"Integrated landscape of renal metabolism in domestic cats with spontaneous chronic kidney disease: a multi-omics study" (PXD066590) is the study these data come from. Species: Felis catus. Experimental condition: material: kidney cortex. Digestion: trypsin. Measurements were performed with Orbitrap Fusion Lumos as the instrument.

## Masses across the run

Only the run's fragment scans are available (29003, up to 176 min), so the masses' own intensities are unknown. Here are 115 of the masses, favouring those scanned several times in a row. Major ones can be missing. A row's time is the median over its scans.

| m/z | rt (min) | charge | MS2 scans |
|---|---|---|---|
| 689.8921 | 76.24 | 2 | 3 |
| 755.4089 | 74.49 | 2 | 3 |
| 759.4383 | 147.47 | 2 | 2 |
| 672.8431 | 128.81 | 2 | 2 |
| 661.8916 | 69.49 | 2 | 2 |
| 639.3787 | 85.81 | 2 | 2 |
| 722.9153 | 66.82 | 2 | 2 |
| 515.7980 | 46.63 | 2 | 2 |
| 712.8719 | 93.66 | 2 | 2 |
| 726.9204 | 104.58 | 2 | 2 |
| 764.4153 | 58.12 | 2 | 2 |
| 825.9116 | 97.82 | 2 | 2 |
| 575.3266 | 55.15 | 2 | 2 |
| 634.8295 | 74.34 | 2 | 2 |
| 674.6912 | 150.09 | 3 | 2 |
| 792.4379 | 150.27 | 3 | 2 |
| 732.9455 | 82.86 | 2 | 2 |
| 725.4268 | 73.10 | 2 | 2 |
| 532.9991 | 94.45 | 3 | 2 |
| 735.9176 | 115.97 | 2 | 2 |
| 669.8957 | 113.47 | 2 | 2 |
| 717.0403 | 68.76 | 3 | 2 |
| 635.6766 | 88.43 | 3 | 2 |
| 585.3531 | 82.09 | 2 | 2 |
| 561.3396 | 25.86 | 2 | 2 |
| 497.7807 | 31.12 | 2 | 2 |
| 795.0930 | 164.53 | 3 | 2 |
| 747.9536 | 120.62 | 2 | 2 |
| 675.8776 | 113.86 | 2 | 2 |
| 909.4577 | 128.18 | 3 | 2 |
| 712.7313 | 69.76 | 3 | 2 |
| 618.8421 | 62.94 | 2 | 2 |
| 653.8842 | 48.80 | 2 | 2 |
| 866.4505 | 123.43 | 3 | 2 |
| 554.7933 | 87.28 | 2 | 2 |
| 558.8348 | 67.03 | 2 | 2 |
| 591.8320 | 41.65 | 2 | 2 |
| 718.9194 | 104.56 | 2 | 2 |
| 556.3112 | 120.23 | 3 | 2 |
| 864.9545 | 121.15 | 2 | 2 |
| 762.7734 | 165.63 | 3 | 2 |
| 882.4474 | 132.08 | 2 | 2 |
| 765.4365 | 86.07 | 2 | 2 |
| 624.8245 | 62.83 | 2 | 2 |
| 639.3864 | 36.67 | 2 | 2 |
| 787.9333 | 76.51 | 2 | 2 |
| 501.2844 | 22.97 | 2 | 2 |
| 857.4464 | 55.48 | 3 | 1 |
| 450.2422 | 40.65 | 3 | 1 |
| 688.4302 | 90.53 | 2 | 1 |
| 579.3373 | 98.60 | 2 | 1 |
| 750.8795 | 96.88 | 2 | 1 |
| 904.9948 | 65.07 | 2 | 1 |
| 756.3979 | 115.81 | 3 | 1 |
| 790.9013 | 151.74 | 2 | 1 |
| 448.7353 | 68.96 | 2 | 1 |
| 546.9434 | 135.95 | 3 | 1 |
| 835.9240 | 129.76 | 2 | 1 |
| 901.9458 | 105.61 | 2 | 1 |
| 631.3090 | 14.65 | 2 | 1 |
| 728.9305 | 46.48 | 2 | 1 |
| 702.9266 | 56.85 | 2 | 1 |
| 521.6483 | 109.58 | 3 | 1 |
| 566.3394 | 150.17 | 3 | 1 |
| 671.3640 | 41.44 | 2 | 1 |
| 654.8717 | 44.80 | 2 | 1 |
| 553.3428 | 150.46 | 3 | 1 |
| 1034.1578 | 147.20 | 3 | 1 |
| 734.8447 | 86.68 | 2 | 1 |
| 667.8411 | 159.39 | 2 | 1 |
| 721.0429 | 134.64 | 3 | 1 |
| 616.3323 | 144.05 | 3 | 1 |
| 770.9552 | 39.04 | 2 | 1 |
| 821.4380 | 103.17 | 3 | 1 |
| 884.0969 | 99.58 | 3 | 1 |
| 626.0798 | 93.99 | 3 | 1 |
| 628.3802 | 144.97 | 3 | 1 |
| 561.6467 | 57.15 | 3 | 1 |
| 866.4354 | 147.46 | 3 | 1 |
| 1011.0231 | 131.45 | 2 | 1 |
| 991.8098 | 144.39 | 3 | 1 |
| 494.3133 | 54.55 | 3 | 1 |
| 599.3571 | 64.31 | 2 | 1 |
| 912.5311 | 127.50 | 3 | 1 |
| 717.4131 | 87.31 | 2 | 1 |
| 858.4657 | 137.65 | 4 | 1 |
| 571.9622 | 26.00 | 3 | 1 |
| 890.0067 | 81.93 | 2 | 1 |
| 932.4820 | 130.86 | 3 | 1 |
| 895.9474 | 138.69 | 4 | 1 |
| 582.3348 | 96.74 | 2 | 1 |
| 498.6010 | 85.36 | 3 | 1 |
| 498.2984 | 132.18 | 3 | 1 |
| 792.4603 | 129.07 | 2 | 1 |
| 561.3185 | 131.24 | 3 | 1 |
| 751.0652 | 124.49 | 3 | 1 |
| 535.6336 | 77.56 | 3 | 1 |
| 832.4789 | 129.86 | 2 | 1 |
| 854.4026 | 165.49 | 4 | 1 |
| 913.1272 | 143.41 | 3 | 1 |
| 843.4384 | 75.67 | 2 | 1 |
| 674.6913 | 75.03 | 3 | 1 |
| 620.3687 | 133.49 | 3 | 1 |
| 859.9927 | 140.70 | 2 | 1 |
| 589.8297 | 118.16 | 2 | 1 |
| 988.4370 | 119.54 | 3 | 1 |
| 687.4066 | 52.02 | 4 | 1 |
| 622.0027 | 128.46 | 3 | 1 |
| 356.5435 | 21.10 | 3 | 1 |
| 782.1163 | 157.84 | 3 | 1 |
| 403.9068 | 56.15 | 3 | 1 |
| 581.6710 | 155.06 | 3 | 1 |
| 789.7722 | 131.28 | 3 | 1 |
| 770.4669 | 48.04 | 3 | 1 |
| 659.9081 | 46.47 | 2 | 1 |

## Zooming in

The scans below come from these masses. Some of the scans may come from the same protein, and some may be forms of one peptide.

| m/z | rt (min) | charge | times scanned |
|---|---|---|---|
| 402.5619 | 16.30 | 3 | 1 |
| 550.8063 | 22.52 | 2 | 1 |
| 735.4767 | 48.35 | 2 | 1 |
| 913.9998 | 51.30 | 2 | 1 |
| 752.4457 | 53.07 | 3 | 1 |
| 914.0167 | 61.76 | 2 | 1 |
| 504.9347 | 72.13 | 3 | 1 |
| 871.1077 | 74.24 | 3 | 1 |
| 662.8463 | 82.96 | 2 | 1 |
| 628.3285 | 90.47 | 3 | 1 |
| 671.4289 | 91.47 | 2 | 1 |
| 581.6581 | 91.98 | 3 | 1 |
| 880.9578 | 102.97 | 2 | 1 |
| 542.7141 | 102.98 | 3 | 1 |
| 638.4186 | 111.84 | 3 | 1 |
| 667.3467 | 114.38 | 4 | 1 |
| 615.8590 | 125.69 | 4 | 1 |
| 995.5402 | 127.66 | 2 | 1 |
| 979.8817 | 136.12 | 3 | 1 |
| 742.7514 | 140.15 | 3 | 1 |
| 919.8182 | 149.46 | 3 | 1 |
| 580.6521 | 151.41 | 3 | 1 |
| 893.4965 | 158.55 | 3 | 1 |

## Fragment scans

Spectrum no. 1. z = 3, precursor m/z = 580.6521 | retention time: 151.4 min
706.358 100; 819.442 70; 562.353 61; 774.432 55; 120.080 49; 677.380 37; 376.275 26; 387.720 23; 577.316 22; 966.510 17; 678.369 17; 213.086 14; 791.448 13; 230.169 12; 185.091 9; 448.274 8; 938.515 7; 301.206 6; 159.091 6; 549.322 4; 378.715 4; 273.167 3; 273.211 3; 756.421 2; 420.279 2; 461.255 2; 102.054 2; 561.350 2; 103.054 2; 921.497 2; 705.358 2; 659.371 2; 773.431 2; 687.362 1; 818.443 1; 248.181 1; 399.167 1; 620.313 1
Leading candidate: [+229.1629]-AFEELFPDWK[+229.1629] 0.99
From: Electron transfer flavoprotein-ubiquinone oxidoreductase (ETFDH, U5Q9M7)
Interpreted peaks: b4 at 706.358 | b5 at 819.442 | y2 at 562.353 | y4 at 774.432 | Imm-F at 120.080 | y3 at 677.380 | y1 at 376.275 | y4 2+ at 387.720 | b3 at 577.316 | b6 at 966.510 | int PD at 213.086 | a5 at 791.448 | cleaved tag at 230.169 | int PD-CO at 185.091 | b2 at 448.274 | a6 at 938.515 | b1 at 301.206 | Imm-W at 159.091 | a3 at 549.322 | y4-H2O 2+ at 378.715 | y2-NH3 2+ at 273.167 | a1 at 273.211 | y4-H2O at 756.421 | a2 at 420.279 | y5 2+ at 461.255 | Imm-E at 102.054 | y5 at 921.497 | y3-H2O at 659.371 | int PDW at 399.167

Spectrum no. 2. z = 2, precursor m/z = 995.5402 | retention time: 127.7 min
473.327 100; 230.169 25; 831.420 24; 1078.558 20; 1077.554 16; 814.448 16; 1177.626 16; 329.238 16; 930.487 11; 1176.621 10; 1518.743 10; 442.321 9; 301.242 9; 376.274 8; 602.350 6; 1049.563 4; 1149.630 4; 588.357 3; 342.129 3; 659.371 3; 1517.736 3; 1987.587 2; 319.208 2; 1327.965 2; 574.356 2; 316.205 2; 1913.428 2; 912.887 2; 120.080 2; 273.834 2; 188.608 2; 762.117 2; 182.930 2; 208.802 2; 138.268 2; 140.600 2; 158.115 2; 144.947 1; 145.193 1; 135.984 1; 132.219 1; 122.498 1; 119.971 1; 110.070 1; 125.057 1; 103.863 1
Leading candidate: [+229.1629]-VLC[+57.0215]GGDVFVPEDPK[+229.1629] 0.99
From: Aldehyde dehydrogenase domain-containing protein (ALDH9A1, A0ABI7W1M2)
Interpreted peaks: y2 at 473.327 | cleaved tag at 230.169 | b6 at 831.420 | b8 iso1 at 1078.558 | b8 at 1077.554 | y5 at 814.448 | b1 at 329.238 | b7 at 930.487 | b9 at 1176.621 | b2 at 442.321 | a1 at 301.242 | y1 at 376.274 | b3 at 602.350 | a8 at 1049.563 | y3 at 588.357 | int PED at 342.129 | b4 at 659.371 | b12 at 1517.736 | a3 at 574.356 | Imm-F at 120.080

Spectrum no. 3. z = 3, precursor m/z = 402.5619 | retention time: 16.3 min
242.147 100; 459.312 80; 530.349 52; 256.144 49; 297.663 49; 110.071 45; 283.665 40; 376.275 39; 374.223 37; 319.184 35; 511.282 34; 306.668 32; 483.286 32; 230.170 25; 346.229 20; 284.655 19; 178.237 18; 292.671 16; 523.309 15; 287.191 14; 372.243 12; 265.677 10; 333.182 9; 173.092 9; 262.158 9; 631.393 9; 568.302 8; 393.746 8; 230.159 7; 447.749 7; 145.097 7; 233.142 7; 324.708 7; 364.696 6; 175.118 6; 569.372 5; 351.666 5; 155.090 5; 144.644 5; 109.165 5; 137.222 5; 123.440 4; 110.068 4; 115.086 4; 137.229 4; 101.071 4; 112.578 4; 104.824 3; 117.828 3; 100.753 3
Leading candidate: [+229.1629]-GSHTAM[+15.9949]K[+229.1629] 0.98
From: Electron transfer flavoprotein-ubiquinone oxidoreductase (ETFDH, U5Q9M7)
Interpreted peaks: y2-CH4SO at 459.312 | y3-CH4SO at 530.349 | b3 2+ at 256.144 | b4-H2O 2+ at 297.663 | Imm-H at 110.071 | y1 at 376.275 | b2 at 374.223 | b3 at 511.282 | b4 2+ at 306.668 | a3 at 483.286 | cleaved tag at 230.170 | a2 at 346.229 | y2 at 523.309 | b1 at 287.191 | b5-H2O 2+ at 333.182 | int TA at 173.092 | y2 2+ at 262.158 | y4-CH4SO at 631.393 | y2-CH4SO 2+ at 230.159 | int TA-CO at 145.097

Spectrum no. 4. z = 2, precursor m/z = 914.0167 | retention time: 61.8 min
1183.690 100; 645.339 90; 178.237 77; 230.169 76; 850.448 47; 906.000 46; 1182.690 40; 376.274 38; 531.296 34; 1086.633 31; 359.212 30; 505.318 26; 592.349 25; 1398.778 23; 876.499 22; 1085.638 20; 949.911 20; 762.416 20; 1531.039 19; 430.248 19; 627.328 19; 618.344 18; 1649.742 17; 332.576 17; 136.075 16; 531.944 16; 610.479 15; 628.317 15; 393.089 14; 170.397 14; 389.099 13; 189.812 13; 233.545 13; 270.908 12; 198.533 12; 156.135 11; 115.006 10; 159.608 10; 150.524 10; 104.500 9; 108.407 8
Leading candidate: [+229.1629]-EATNPPIIQEEK[+229.1629] 0.99
From: Protein disulfide-isomerase (PDIA3, A0ABI8ACP4)
Interpreted peaks: b4 at 645.339 | cleaved tag at 230.169 | y8 at 1182.690 | y1 at 376.274 | b3 at 531.296 | b1 at 359.212 | y2 at 505.318 | y7 at 1085.638 | y4 at 762.416 | b2 at 430.248 | b4-H2O at 627.328 | b4-NH3 at 628.317

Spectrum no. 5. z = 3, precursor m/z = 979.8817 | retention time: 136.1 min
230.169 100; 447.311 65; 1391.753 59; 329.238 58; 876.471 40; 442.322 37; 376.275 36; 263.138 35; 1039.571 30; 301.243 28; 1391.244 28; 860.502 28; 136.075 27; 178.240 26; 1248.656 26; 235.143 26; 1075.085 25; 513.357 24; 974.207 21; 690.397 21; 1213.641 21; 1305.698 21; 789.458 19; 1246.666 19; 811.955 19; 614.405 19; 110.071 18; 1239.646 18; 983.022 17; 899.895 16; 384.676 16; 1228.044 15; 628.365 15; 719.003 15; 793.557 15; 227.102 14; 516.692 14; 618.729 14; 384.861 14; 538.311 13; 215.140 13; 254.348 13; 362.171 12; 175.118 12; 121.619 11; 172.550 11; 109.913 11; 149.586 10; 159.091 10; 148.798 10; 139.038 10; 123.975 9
Leading candidate: [+229.1629]-VIATFAC[+57.0215]SGEK[+229.1629]EVNLAVQDAK[+229.1629] 0.99
From: Aldehyde dehydrogenase domain-containing protein (ALDH9A1, A0ABI7W1M2)
Interpreted peaks: cleaved tag at 230.169 | y2 at 447.311 | b1 at 329.238 | b12 2+ at 876.471 | b2 at 442.322 | y1 at 376.275 | b15 2+ at 1039.571 | a1 at 301.243 | y6 at 860.502 | y19 2+ at 1248.656 | b16 2+ at 1075.085 | b3 at 513.357 | parent-NH3 3+ at 974.207 | y4 at 690.397 | y5 at 789.458 | b11 2+ at 811.955 | b4 at 614.405 | y19-H2O 2+ at 1239.646 | b14 2+ at 983.022

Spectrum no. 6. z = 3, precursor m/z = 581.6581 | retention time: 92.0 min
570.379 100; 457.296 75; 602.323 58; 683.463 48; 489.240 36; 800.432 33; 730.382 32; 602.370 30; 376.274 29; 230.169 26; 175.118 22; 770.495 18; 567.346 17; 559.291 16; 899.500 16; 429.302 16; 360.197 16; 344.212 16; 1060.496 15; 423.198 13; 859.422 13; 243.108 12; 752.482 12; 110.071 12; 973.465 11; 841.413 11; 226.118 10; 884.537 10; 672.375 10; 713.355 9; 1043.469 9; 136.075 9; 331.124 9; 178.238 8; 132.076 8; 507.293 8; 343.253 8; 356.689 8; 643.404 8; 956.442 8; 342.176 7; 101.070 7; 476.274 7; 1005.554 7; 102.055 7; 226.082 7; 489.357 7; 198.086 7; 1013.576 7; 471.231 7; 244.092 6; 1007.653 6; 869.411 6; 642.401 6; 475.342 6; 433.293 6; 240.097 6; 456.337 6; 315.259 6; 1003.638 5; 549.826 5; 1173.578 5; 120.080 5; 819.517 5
Leading candidate: [+229.1629]-NILLSNEQLENAR 0.99
From: Sidoreflexin (SFXN1, A0ABI7ZQY0)
Interpreted peaks: b3 at 570.379 | b2 at 457.296 | y5 at 602.323 | b4 at 683.463 | y4 at 489.240 | y6 at 730.382 | cleaved tag at 230.169 | y1 at 175.118 | b5 at 770.495 | a2 at 429.302 | y3 at 360.197 | b1 at 344.212 | y9 at 1060.496 | y7 at 859.422 | b5-H2O at 752.482 | y8 at 973.465 | y7-H2O at 841.413 | b6 at 884.537 | y6-NH3 at 713.355 | y9-NH3 at 1043.469 | int SNE at 331.124 | y6-H2O 2+ at 356.689 | y8-NH3 at 956.442 | Imm-Q at 101.070 | Imm-E at 102.055 | int NE-H2O at 226.082 | b7 at 1013.576 | y4-H2O at 471.231 | int NE at 244.092 | y10 at 1173.578

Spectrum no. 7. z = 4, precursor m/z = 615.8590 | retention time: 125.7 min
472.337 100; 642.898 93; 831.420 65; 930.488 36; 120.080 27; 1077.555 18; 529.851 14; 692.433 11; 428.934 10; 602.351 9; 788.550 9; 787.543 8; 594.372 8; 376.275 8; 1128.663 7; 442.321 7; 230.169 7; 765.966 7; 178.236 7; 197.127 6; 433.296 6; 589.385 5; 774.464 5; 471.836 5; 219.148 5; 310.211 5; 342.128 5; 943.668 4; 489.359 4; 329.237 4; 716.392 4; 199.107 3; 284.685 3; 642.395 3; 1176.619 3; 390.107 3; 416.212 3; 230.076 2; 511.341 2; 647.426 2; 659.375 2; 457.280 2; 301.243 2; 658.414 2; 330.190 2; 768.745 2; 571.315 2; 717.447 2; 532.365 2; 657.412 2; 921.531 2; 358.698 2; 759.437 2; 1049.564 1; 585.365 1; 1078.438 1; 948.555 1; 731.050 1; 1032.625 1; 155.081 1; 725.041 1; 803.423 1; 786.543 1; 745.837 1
Against scan 2, the neutral mass is about 470.34 Da heavier. Shared peaks include scan 2's b2, b3, b4, b6, b7, b8, b9 and y1. Moved by the same mass: scan 2's y2 to 943.668 (y4 here).
Leading candidate: [+229.1629]-VLC[+57.0215]GGDVFVPEDPK[+229.1629]LK[+229.1629] 0.99
From: Aldehyde dehydrogenase domain-containing protein (ALDH9A1, A0ABI7W1M2)
Interpreted peaks: y4 2+ at 472.337 | y7 2+ at 642.898 | b6 at 831.420 | b7 at 930.488 | Imm-F at 120.080 | b8 at 1077.555 | y5 2+ at 529.851 | y8 2+ at 692.433 | y7 3+ at 428.934 | b3 at 602.351 | y6 2+ at 594.372 | y1 at 376.275 | b2 at 442.321 | cleaved tag at 230.169 | y9 2+ at 765.966 | int VP at 197.127 | int PED at 342.128 | y4 at 943.668 | y2 at 489.359 | b1 at 329.237 | b5 at 716.392 | b9 at 1176.619 | int C[+57.0215]GGD at 390.107 | int GGD at 230.076 | b4 at 659.375 | a1 at 301.243 | a8 at 1049.564 | y6-H2O 2+ at 585.365 | a6 at 803.423

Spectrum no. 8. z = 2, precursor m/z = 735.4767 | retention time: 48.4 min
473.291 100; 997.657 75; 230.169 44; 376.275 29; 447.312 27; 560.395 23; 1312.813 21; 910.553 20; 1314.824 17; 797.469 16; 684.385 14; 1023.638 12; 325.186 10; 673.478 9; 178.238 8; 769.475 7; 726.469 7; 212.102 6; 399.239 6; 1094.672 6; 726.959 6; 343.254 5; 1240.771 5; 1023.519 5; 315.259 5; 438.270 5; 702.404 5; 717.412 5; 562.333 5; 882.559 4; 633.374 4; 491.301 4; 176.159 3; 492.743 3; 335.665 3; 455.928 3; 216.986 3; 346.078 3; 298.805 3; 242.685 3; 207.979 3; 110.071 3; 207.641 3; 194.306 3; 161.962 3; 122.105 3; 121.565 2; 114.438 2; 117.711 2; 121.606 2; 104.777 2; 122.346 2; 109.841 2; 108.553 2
Leading candidate: K[+229.1629]DPNIIIAK[+229.1629] 0.80; alternatively [+229.1629]-KDPNIIIAK[+229.1629] 0.05; alternatively none of these 0.15
The site of the modification is ambiguous.
From: Protein disulfide-isomerase (PDIA3, A0ABI8ACP4)
Interpreted peaks, assuming the first: b2 at 473.291 | y7 at 997.657 | cleaved tag at 230.169 | y1 at 376.275 | y2 at 447.312 | y3 at 560.395 | b6 at 910.553 | b5 at 797.469 | b4 at 684.385 | b7 at 1023.638 | int PNI at 325.186 | y4 at 673.478 | a5 at 769.475 | parent-H2O 2+ at 726.469 | int PN at 212.102 | b5 2+ at 399.239 | b8 at 1094.672 | parent-NH3 2+ at 726.959 | int PNII at 438.270 | a6 at 882.559

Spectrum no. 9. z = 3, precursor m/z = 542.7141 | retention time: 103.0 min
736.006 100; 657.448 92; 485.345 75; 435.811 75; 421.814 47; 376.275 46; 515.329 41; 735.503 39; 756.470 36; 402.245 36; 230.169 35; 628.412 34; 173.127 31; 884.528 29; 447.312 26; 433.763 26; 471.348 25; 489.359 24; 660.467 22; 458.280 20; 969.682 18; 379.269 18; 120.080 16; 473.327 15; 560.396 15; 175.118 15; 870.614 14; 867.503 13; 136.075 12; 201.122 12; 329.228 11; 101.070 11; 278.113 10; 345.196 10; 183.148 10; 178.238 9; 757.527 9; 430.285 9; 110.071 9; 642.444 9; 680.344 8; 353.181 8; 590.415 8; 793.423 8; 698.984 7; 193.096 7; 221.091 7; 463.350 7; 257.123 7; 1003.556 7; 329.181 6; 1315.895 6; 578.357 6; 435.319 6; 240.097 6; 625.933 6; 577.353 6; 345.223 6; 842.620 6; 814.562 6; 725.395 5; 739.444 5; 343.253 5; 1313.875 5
Leading candidate: [+229.1629]-LK[+229.1629]GIVPLAK[+229.1629] 0.99
From: Protein disulfide-isomerase (PDIA3, A0ABI8ACP4)
Interpreted peaks: y4 at 657.448 | b5 2+ at 485.345 | b4 2+ at 435.811 | y1 at 376.275 | cleaved tag at 230.169 | y2 at 447.312 | b5 at 969.682 | b3 2+ at 379.269 | y3 at 560.396 | b4 at 870.614 | y4 2+ at 329.228 | b3 at 757.527 | y2-NH3 at 430.285 | y8 2+ at 642.444 | b7 2+ at 590.415 | b8 2+ at 625.933 | a4 at 842.620 | b1 at 343.253

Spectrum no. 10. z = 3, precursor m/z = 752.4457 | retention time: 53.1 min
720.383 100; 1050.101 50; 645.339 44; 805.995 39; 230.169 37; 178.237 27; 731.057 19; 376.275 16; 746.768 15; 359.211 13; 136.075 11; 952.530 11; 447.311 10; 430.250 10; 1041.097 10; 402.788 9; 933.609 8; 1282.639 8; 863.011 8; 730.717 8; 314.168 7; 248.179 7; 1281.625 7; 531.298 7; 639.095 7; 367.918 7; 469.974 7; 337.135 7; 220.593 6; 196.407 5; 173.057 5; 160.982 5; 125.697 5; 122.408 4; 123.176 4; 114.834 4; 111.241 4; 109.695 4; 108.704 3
Against scan 4, this peptide measures about 428.30 Da heavier. The peaks in common include that scan's b1, b2, b3, b4 and y1. Shifted by that mass: scan 4's y2 to 933.609 (y4 here).
Leading candidate: [+229.1629]-EATNPPIIQEEK[+229.1629]AK[+229.1629] 0.99
From: Protein disulfide-isomerase (PDIA3, A0ABI8ACP4)
Interpreted peaks: b4 at 645.339 | y10 2+ at 805.995 | cleaved tag at 230.169 | y1 at 376.275 | parent-NH3 3+ at 746.768 | b1 at 359.211 | b7 at 952.530 | y2 at 447.311 | b2 at 430.250 | y3 2+ at 402.788 | y4 at 933.609 | y11 2+ at 863.011 | b3 at 531.298

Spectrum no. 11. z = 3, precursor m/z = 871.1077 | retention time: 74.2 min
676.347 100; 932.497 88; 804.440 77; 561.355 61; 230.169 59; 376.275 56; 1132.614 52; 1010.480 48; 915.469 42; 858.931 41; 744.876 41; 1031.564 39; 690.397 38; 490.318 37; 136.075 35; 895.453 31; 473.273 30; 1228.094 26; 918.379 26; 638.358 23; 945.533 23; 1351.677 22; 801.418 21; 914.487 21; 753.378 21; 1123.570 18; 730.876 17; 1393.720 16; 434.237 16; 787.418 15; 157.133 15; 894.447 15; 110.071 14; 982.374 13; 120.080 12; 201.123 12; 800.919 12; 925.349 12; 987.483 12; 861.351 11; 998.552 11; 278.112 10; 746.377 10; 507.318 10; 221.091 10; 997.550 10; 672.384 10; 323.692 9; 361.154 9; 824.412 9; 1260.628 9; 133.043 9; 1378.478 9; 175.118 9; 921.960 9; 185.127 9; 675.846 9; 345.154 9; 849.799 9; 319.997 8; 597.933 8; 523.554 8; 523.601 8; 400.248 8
Leading candidate: [+229.1629]-NK[+229.1629]EDQYDHLDAADMMK[+229.1629] 0.99
From: Heat shock 70 kDa protein 4 (HSPA4, A0ABI7ZTF3)
Interpreted peaks: b7 2+ at 676.347 | cleaved tag at 230.169 | y1 at 376.275 | y7 at 1010.480 | b10 2+ at 858.931 | b8 2+ at 744.876 | Imm-Y at 136.075 | y6 at 895.453 | b4 2+ at 473.273 | y3 at 638.358 | b4 at 945.533 | b7 at 1351.677 | b9 2+ at 801.418 | y4 at 753.378 | y8 at 1123.570 | b11 2+ at 894.447 | Imm-H at 110.071 | b13 2+ at 987.483 | y2 at 507.318 | y5 at 824.412 | y9 at 1260.628

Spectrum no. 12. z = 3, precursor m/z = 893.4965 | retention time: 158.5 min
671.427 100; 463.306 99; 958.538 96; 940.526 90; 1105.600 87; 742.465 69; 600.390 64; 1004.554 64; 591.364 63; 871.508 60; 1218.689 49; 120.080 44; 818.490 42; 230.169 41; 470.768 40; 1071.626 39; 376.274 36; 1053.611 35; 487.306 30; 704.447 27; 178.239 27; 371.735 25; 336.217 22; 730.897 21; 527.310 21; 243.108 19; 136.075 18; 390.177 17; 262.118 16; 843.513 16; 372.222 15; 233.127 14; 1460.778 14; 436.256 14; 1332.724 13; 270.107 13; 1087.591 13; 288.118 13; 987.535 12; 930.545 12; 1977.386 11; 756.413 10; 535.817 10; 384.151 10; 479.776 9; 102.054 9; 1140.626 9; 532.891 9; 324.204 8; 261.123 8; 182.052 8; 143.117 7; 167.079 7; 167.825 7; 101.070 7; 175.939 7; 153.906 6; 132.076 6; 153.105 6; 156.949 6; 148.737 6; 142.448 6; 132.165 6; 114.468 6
Leading candidate: [+229.1629]-SGILAAESIFNQLTGENLQSK[+229.1629] 0.99
From: Electron transfer flavoprotein-ubiquinone oxidoreductase (ETFDH, U5Q9M7)
Interpreted peaks: b5 at 671.427 | y2 at 463.306 | b8 at 958.538 | b8-H2O at 940.526 | y8 at 1105.600 | b6 at 742.465 | b4 at 600.390 | y7 at 1004.554 | y3 at 591.364 | b7 at 871.508 | b10 at 1218.689 | Imm-F at 120.080 | y5 at 818.490 | cleaved tag at 230.169 | b9 at 1071.626 | y1 at 376.274 | b9-H2O at 1053.611 | b3 at 487.306 | y4 at 704.447 | y11 2+ at 730.897 | int NQ at 243.108 | int FNQ at 390.177 | int FN at 262.118 | a7 at 843.513 | b12 at 1460.778 | b11 at 1332.724 | int AES-H2O at 270.107 | y8-H2O at 1087.591 | int AES at 288.118 | y7-NH3 at 987.535 | a8 at 930.545 | Imm-E at 102.054 | Imm-Q at 101.070

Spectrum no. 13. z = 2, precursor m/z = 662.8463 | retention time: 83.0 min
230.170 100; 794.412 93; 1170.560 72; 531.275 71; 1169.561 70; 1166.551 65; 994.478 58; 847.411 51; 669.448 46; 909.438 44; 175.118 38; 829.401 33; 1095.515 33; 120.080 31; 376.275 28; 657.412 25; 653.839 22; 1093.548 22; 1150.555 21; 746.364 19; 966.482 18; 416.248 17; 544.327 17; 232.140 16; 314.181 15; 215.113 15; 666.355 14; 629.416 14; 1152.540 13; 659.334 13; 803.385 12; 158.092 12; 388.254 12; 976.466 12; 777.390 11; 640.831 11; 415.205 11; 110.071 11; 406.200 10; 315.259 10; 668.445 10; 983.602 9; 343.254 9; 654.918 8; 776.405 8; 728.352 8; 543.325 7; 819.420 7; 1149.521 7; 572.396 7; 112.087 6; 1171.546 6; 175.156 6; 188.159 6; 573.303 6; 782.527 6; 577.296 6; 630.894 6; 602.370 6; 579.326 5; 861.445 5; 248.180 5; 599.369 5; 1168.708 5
Leading candidate: [+229.1629]-WDQSTFVGR 0.99
From: Sidoreflexin (SFXN1, A0ABI7ZQY0)
Interpreted peaks: cleaved tag at 230.170 | y7 at 794.412 | b2 at 531.275 | b6 at 994.478 | b5 at 847.411 | y8 at 909.438 | y1 at 175.118 | b5-H2O at 829.401 | Imm-F at 120.080 | parent-H2O 2+ at 653.839 | b7 at 1093.548 | b4 at 746.364 | a6 at 966.482 | b1 at 416.248 | y2 at 232.140 | y3-NH3 at 314.181 | y2-NH3 at 215.113 | y6 at 666.355 | b3 at 659.334 | y1-NH3 at 158.092 | a1 at 388.254 | b6-H2O at 976.466 | y7-NH3 at 777.390 | y7-H2O at 776.405 | b4-H2O at 728.352 | a5 at 819.420 | Imm-R-NH3 at 112.087 | y5 at 579.326

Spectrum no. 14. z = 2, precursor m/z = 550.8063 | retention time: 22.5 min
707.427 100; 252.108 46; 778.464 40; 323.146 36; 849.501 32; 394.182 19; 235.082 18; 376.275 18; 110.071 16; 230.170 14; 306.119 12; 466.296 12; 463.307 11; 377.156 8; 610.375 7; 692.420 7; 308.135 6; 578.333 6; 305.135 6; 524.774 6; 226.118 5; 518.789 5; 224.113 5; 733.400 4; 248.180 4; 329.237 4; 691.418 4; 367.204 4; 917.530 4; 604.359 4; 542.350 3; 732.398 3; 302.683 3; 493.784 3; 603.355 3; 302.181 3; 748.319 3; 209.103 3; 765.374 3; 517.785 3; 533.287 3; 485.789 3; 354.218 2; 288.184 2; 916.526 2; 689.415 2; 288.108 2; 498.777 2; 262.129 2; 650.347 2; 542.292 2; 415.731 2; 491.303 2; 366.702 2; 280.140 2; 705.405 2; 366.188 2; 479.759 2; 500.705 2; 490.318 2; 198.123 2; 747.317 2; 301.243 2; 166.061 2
Leading candidate: NHAAPFSK[+229.1629] 0.99
From: Heat shock 70 kDa protein 4 (HSPA4, A0ABI7ZTF3)
Interpreted peaks: y4 at 707.427 | b2 at 252.108 | y5 at 778.464 | b3 at 323.146 | y6 at 849.501 | b4 at 394.182 | b2-NH3 at 235.082 | y1 at 376.275 | Imm-H at 110.071 | cleaved tag at 230.170 | b3-NH3 at 306.119 | y2 at 463.307 | b4-NH3 at 377.156 | y3 at 610.375 | b3-H2O at 305.135 | a2 at 224.113 | y7 2+ at 493.784 | int HA at 209.103 | y4 2+ at 354.218 | y4-H2O at 689.415 | parent-NH3 2+ at 542.292 | int HAA at 280.140 | a4 at 366.188

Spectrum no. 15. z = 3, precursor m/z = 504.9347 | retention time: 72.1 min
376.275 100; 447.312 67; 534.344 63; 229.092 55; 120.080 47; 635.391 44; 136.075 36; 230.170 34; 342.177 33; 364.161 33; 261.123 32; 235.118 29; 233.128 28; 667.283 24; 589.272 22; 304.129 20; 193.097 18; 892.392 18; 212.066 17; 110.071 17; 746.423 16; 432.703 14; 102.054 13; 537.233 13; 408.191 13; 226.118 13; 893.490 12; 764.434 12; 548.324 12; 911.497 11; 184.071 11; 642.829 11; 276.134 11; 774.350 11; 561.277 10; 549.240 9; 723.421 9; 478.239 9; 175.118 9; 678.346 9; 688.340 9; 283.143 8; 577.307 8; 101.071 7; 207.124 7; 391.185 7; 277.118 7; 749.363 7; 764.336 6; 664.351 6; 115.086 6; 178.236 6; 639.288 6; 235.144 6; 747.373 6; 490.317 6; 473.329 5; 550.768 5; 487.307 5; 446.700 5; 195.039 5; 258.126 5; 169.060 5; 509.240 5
Leading candidate: NNIPYFETSAK[+229.1629] 0.99
From: Ras-related protein Rab-7a (RAB7A, A0ABI7WWQ7)
Interpreted peaks: y1 at 376.275 | y2 at 447.312 | y3 at 534.344 | b2 at 229.092 | Imm-F at 120.080 | y4 at 635.391 | Imm-Y at 136.075 | cleaved tag at 230.170 | b3 at 342.177 | int PY at 261.123 | int PY-CO at 233.128 | b2-NH3 at 212.066 | y5-H2O at 746.423 | Imm-E at 102.054 | int PYFE at 537.233 | int PYF at 408.191 | y6-H2O at 893.490 | y5 at 764.434 | y6 at 911.497 | y8-H2O 2+ at 577.307 | int FE at 277.118 | b6 at 749.363

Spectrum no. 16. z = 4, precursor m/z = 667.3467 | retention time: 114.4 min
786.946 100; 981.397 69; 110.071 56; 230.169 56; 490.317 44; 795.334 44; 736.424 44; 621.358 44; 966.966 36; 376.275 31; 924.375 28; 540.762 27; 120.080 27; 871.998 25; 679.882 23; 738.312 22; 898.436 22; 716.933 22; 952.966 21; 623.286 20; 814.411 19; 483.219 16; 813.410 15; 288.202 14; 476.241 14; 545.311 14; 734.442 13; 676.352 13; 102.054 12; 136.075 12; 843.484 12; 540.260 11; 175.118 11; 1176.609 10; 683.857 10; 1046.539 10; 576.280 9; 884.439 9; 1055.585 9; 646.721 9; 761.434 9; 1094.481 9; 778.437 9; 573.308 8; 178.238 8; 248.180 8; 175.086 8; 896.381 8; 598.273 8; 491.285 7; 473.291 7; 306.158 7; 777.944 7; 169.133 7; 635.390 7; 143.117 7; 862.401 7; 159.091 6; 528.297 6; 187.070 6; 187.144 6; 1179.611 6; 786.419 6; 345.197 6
Leading candidate: [+229.1629]-YDDN[+0.9840]GEGITLFRPSHLMNK[+229.1629] 0.98
From: Protein disulfide-isomerase (PDIA3, A0ABI8ACP4)
Interpreted peaks: y11 2+ at 786.946 | b7 at 981.397 | Imm-H at 110.071 | cleaved tag at 230.169 | y2 at 490.317 | b5 at 795.334 | y10 2+ at 736.424 | y3 at 621.358 | b15 2+ at 966.966 | y1 at 376.275 | b6 at 924.375 | Imm-F at 120.080 | y13 2+ at 871.998 | y9 2+ at 679.882 | b4 at 738.312 | b14 2+ at 898.436 | b3 at 623.286 | y4 at 734.442 | Imm-E at 102.054 | Imm-Y at 136.075 | y12 2+ at 843.484 | y7 at 1055.585 | b8 at 1094.481 | y11-NH3 2+ at 778.437 | a6 at 896.381 | y10 3+ at 491.285 | y2-NH3 at 473.291 | y11-H2O 2+ at 777.944 | y7 2+ at 528.297 | int GE at 187.070

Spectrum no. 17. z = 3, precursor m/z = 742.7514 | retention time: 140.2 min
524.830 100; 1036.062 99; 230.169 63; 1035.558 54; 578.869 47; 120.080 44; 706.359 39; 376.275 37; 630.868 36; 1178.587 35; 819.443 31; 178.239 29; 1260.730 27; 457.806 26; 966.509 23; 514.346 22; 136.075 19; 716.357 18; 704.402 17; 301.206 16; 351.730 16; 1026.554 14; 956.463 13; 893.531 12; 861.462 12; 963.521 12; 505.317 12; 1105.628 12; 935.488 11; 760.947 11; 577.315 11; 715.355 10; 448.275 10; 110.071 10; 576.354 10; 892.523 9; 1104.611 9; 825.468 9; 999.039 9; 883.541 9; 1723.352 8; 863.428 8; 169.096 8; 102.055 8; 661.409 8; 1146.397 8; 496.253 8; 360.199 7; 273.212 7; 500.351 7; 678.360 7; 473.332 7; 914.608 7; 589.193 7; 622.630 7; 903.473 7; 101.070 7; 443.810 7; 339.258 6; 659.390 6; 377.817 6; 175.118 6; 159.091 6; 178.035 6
Relative to scan 1, this peptide measures about 486.30 Da heavier. Recurring here: that scan's b1, b2, b3, b4, b5, b6 and y1. Shifted by that mass, divided by the ion's charge: scan 1's y4 to 1260.730 (y6 here), y4 2+ to 630.868 (y6 2+ here), y5 2+ to 704.402 (y7 2+ here).
Leading candidate: [+229.1629]-AFEELFPDWK[+229.1629]EK[+229.1629] 0.99
From: Electron transfer flavoprotein-ubiquinone oxidoreductase (ETFDH, U5Q9M7)
Interpreted peaks: y4 2+ at 524.830 | cleaved tag at 230.169 | Imm-F at 120.080 | b4 at 706.359 | y1 at 376.275 | y6 2+ at 630.868 | b8 at 1178.587 | b5 at 819.443 | y6 at 1260.730 | b6 at 966.509 | y7 2+ at 704.402 | b1 at 301.206 | b10 2+ at 861.462 | y11 2+ at 963.521 | y2 at 505.317 | y8 2+ at 760.947 | b3 at 577.315 | b2 at 448.275 | y9 2+ at 825.468 | Imm-E at 102.055 | a1 at 273.212 | a4 at 678.360 | Imm-W at 159.091

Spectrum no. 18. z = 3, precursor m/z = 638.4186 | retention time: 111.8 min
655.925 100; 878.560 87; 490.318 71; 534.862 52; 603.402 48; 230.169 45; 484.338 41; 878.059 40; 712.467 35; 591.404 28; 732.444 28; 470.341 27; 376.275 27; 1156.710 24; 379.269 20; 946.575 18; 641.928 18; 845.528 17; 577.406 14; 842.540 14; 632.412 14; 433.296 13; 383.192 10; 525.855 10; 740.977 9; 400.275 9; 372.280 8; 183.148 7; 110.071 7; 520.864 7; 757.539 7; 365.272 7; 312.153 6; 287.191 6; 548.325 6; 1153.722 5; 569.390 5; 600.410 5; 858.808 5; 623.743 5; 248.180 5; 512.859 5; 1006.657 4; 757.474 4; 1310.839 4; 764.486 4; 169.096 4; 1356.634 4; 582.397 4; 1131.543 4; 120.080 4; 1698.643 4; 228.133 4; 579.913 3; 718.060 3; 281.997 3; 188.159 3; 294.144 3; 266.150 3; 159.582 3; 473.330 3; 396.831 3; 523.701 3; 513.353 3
Leading candidate: [+229.1629]-GIK[+229.1629]PITLELGGK[+229.1629] 0.99
From: Aldehyde dehydrogenase domain-containing protein (ALDH9A1, A0ABI7W1M2)
Interpreted peaks: b8 2+ at 655.925 | y3 at 490.318 | b6 2+ at 534.862 | y4 at 603.402 | cleaved tag at 230.169 | b5 2+ at 484.338 | b9 2+ at 712.467 | b7 2+ at 591.404 | y5 at 732.444 | y1 at 376.275 | y9 at 1156.710 | b3 2+ at 379.269 | y7 at 946.575 | y6 at 845.528 | parent-H2O 3+ at 632.412 | y2 at 433.296 | b6-H2O 2+ at 525.855 | b10 2+ at 740.977 | b2 at 400.275 | a2 at 372.280 | b3 at 757.539 | b1 at 287.191 | b8 at 1310.839 | b7-H2O 2+ at 582.397 | int LGG at 228.133

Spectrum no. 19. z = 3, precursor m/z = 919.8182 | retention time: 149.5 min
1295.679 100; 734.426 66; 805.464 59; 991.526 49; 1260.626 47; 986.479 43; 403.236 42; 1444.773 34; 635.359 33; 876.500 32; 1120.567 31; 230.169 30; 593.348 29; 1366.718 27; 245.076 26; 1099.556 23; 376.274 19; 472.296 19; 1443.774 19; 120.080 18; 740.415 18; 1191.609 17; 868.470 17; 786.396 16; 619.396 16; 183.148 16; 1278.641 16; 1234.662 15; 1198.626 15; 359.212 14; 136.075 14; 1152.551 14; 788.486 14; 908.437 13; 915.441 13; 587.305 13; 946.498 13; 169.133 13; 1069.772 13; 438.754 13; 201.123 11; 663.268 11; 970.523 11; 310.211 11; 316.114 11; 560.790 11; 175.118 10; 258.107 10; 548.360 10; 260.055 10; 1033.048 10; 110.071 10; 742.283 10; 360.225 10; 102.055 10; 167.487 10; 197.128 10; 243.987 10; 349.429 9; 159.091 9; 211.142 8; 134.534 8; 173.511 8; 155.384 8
Leading candidate: [+229.1629]-ELYVAADEASIAPVLAEAQAHFGR 0.99
From: FAD synthase (FLAD1, A0ABI7YX31)
Interpreted peaks: y12 at 1295.679 | b4 at 734.426 | b5 at 805.464 | b7 at 991.526 | b10-H2O at 1260.626 | y9 at 986.479 | b3 at 635.359 | b6 at 876.500 | b8 at 1120.567 | cleaved tag at 230.169 | y13 at 1366.718 | int DE at 245.076 | y10 at 1099.556 | b2 at 472.296 | Imm-F at 120.080 | b9 at 1191.609 | y7 at 786.396 | b10 at 1278.641 | y11 at 1198.626 | b1 at 359.212 | Imm-Y at 136.075 | y8 at 915.441 | y5 at 587.305 | int PV-CO at 169.133 | int SI at 201.123 | int PVL at 310.211 | int ADE at 316.114 | y1 at 175.118 | int AAD at 258.107 | Imm-H at 110.071 | Imm-E at 102.055 | int PV at 197.128

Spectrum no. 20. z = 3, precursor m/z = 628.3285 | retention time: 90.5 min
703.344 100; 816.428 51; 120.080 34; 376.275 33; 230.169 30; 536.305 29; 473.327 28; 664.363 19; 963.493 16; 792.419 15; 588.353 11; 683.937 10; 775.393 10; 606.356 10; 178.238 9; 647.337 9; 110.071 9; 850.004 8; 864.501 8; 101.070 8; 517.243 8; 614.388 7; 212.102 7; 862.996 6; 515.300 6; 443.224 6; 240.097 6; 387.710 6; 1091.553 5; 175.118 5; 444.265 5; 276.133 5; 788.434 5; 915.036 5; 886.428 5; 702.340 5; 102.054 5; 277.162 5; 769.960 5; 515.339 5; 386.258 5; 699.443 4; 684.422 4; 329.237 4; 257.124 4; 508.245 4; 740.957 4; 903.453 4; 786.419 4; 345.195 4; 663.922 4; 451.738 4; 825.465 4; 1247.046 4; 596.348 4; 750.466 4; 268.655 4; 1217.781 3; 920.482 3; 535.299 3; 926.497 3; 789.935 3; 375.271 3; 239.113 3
Leading candidate: [+229.1629]-DVSGDIFQQQC[+57.0215]K[+229.1629] 0.99
From: Glucose-6-phosphate 1-dehydrogenase (G6PD, A0ABI7VT50)
Interpreted peaks: b5 at 703.344 | b6 at 816.428 | Imm-F at 120.080 | y1 at 376.275 | cleaved tag at 230.169 | y2 at 536.305 | y3 at 664.363 | b7 at 963.493 | y4 at 792.419 | y4-NH3 at 775.393 | y3-NH3 at 647.337 | Imm-Q at 101.070 | b8 at 1091.553 | b2 at 444.265 | int FQ at 276.133 | a6 at 788.434 | int QQ at 257.124 | y5-NH3 at 903.453 | b1 at 345.195 | y2 2+ at 268.655 | y5 at 920.482

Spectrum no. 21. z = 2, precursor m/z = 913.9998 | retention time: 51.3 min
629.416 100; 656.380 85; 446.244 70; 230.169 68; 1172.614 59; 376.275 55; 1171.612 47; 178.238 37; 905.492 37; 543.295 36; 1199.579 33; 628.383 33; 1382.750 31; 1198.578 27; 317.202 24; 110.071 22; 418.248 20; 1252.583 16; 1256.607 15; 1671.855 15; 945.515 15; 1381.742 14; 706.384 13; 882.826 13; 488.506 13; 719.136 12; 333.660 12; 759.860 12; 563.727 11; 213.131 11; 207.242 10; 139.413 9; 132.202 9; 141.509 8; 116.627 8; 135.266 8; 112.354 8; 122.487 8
Leading candidate: [+229.1629]-SEPIPESNDGPVK[+229.1629] 0.99
From: Protein disulfide-isomerase (PDIA3, A0ABI8ACP4)
Interpreted peaks: y4 at 629.416 | b4 at 656.380 | b2 at 446.244 | cleaved tag at 230.169 | y9 iso1 at 1172.614 | y1 at 376.275 | y9 at 1171.612 | parent-NH3 2+ at 905.492 | b3 at 543.295 | b9 iso1 at 1199.579 | a4 at 628.383 | b9 at 1198.578 | b1 at 317.202 | a2 at 418.248 | y7 at 945.515 | y11 at 1381.742

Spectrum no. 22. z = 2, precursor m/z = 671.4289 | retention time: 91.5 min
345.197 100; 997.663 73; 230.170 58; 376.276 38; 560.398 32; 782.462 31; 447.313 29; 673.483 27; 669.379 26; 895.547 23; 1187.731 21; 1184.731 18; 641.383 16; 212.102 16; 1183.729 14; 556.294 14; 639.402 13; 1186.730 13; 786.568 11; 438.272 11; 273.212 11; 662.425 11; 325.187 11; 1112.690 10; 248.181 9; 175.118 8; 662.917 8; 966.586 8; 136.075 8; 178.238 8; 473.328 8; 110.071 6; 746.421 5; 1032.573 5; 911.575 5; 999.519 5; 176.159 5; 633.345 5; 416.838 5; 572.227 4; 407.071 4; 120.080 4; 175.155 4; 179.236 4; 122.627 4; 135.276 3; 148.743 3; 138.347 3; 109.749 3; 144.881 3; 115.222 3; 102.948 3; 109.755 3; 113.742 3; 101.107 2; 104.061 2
Leading candidate: [+229.1629]-DPNIIIAK[+229.1629] 0.99
From: Protein disulfide-isomerase (PDIA3, A0ABI8ACP4)
Interpreted peaks: b1 at 345.197 | y7 at 997.663 | cleaved tag at 230.170 | y1 at 376.276 | y3 at 560.398 | b5 at 782.462 | y2 at 447.313 | y4 at 673.483 | b4 at 669.379 | b6 at 895.547 | a4 at 641.383 | int PN at 212.102 | b3 at 556.294 | y5 at 786.568 | int PNII at 438.272 | parent-H2O 2+ at 662.425 | int PNI at 325.187 | parent-NH3 2+ at 662.917 | b7 at 966.586

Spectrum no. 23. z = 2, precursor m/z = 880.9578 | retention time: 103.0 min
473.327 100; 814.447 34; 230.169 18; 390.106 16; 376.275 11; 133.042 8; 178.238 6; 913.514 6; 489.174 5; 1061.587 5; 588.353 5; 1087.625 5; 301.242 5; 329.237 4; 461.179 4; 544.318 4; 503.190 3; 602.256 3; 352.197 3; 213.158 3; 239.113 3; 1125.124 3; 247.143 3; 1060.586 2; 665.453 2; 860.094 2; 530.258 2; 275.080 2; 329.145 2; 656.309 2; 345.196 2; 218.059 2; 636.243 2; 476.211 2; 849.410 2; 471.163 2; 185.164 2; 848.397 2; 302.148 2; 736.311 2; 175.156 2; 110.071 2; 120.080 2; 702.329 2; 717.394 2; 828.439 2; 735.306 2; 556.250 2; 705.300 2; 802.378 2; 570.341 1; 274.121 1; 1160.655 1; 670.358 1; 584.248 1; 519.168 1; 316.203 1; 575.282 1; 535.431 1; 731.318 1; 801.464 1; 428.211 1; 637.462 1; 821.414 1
Compared with scan 2, the neutral mass is about 229.16 Da lighter. Recurring here: scan 2's y1, y2, y3 and y5. Shifted by that mass: that scan's b2 to 213.158, b6 to 602.256, b8 to 848.397.
Leading candidate: VLC[+57.0215]GGDVFVPEDPK[+229.1629] 0.99
From: Aldehyde dehydrogenase domain-containing protein (ALDH9A1, A0ABI7W1M2)
Interpreted peaks: y2 at 473.327 | y5 at 814.447 | cleaved tag at 230.169 | int C[+57.0215]GGD at 390.106 | y1 at 376.275 | Imm-C(cam) at 133.042 | y6 at 913.514 | y3 at 588.353 | b6 at 602.256 | b2 at 213.158 | int VF at 247.143 | y7 at 1060.586 | int C[+57.0215]GG at 275.080 | int GGDV at 329.145 | a3 at 345.196 | int C[+57.0215]G at 218.059 | a2 at 185.164 | b8 at 848.397 | Imm-F at 120.080 | y4 at 717.394 | y3-H2O at 570.341 | int LC[+57.0215] at 274.121 | b6-H2O at 584.248

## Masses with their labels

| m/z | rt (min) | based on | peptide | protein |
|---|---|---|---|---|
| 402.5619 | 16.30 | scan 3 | [+229.1629]-GSHTAM[+15.9949]K[+229.1629] | ETFDH |
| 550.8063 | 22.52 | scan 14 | NHAAPFSK[+229.1629] | HSPA4 |
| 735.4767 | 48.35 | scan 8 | K[+229.1629]DPNIIIAK[+229.1629] (site uncertain) | PDIA3 |
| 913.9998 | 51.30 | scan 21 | [+229.1629]-SEPIPESNDGPVK[+229.1629] | PDIA3 |
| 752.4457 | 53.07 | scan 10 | [+229.1629]-EATNPPIIQEEK[+229.1629]AK[+229.1629] | PDIA3 |
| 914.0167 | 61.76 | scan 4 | [+229.1629]-EATNPPIIQEEK[+229.1629] | PDIA3 |
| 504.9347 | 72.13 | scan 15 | NNIPYFETSAK[+229.1629] | RAB7A |
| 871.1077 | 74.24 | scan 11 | [+229.1629]-NK[+229.1629]EDQYDHLDAADMMK[+229.1629] | HSPA4 |
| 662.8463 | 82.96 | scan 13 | [+229.1629]-WDQSTFVGR | SFXN1 |
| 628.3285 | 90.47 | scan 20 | [+229.1629]-DVSGDIFQQQC[+57.0215]K[+229.1629] | G6PD |
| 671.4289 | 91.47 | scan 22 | [+229.1629]-DPNIIIAK[+229.1629] | PDIA3 |
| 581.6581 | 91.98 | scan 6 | [+229.1629]-NILLSNEQLENAR | SFXN1 |
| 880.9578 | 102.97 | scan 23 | VLC[+57.0215]GGDVFVPEDPK[+229.1629] | ALDH9A1 |
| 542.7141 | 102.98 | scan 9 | [+229.1629]-LK[+229.1629]GIVPLAK[+229.1629] | PDIA3 |
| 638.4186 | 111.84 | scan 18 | [+229.1629]-GIK[+229.1629]PITLELGGK[+229.1629] | ALDH9A1 |
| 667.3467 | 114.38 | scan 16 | [+229.1629]-YDDN[+0.9840]GEGITLFRPSHLMNK[+229.1629] | PDIA3 |
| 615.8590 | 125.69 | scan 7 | [+229.1629]-VLC[+57.0215]GGDVFVPEDPK[+229.1629]LK[+229.1629] | ALDH9A1 |
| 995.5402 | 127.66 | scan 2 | [+229.1629]-VLC[+57.0215]GGDVFVPEDPK[+229.1629] | ALDH9A1 |
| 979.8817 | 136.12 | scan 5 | [+229.1629]-VIATFAC[+57.0215]SGEK[+229.1629]EVNLAVQDAK[+229.1629] | ALDH9A1 |
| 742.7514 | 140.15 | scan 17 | [+229.1629]-AFEELFPDWK[+229.1629]EK[+229.1629] | ETFDH |
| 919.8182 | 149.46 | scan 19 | [+229.1629]-ELYVAADEASIAPVLAEAQAHFGR | FLAD1 |
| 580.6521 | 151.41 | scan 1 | [+229.1629]-AFEELFPDWK[+229.1629] | ETFDH |
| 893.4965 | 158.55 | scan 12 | [+229.1629]-SGILAAESIFNQLTGENLQSK[+229.1629] | ETFDH |

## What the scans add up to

- Scans 1, 3, 12 and 17: 4 peptides of Electron transfer flavoprotein-ubiquinone oxidoreductase (ETFDH, U5Q9M7). These scans cover residues 123-134 and 399-426 of its 617 residues.
- Scans 2, 5, 7, 18 and 23: 4 peptides of Aldehyde dehydrogenase domain-containing protein (ALDH9A1, A0ABI7W1M2). These scans cover residues 63-83, 271-282 and 377-392 of its 518 residues.
- Scans 4, 8, 9, 10, 16, 21 and 22: 7 peptides of Protein disulfide-isomerase (PDIA3, A0ABI8ACP4). These scans cover residues 74-82, 196-214, 367-379, 425-433 and 483-496 of its 505 residues.
- Scans 6 and 13: 2 peptides of Sidoreflexin (SFXN1, A0ABI7ZQY0). These scans cover residues 31-39 and 51-63 of its 337 residues.
- Scans 11 and 14: 2 peptides of Heat shock 70 kDa protein 4 (HSPA4, A0ABI7ZTF3). These scans cover residues 441-448 and 736-751 of its 858 residues.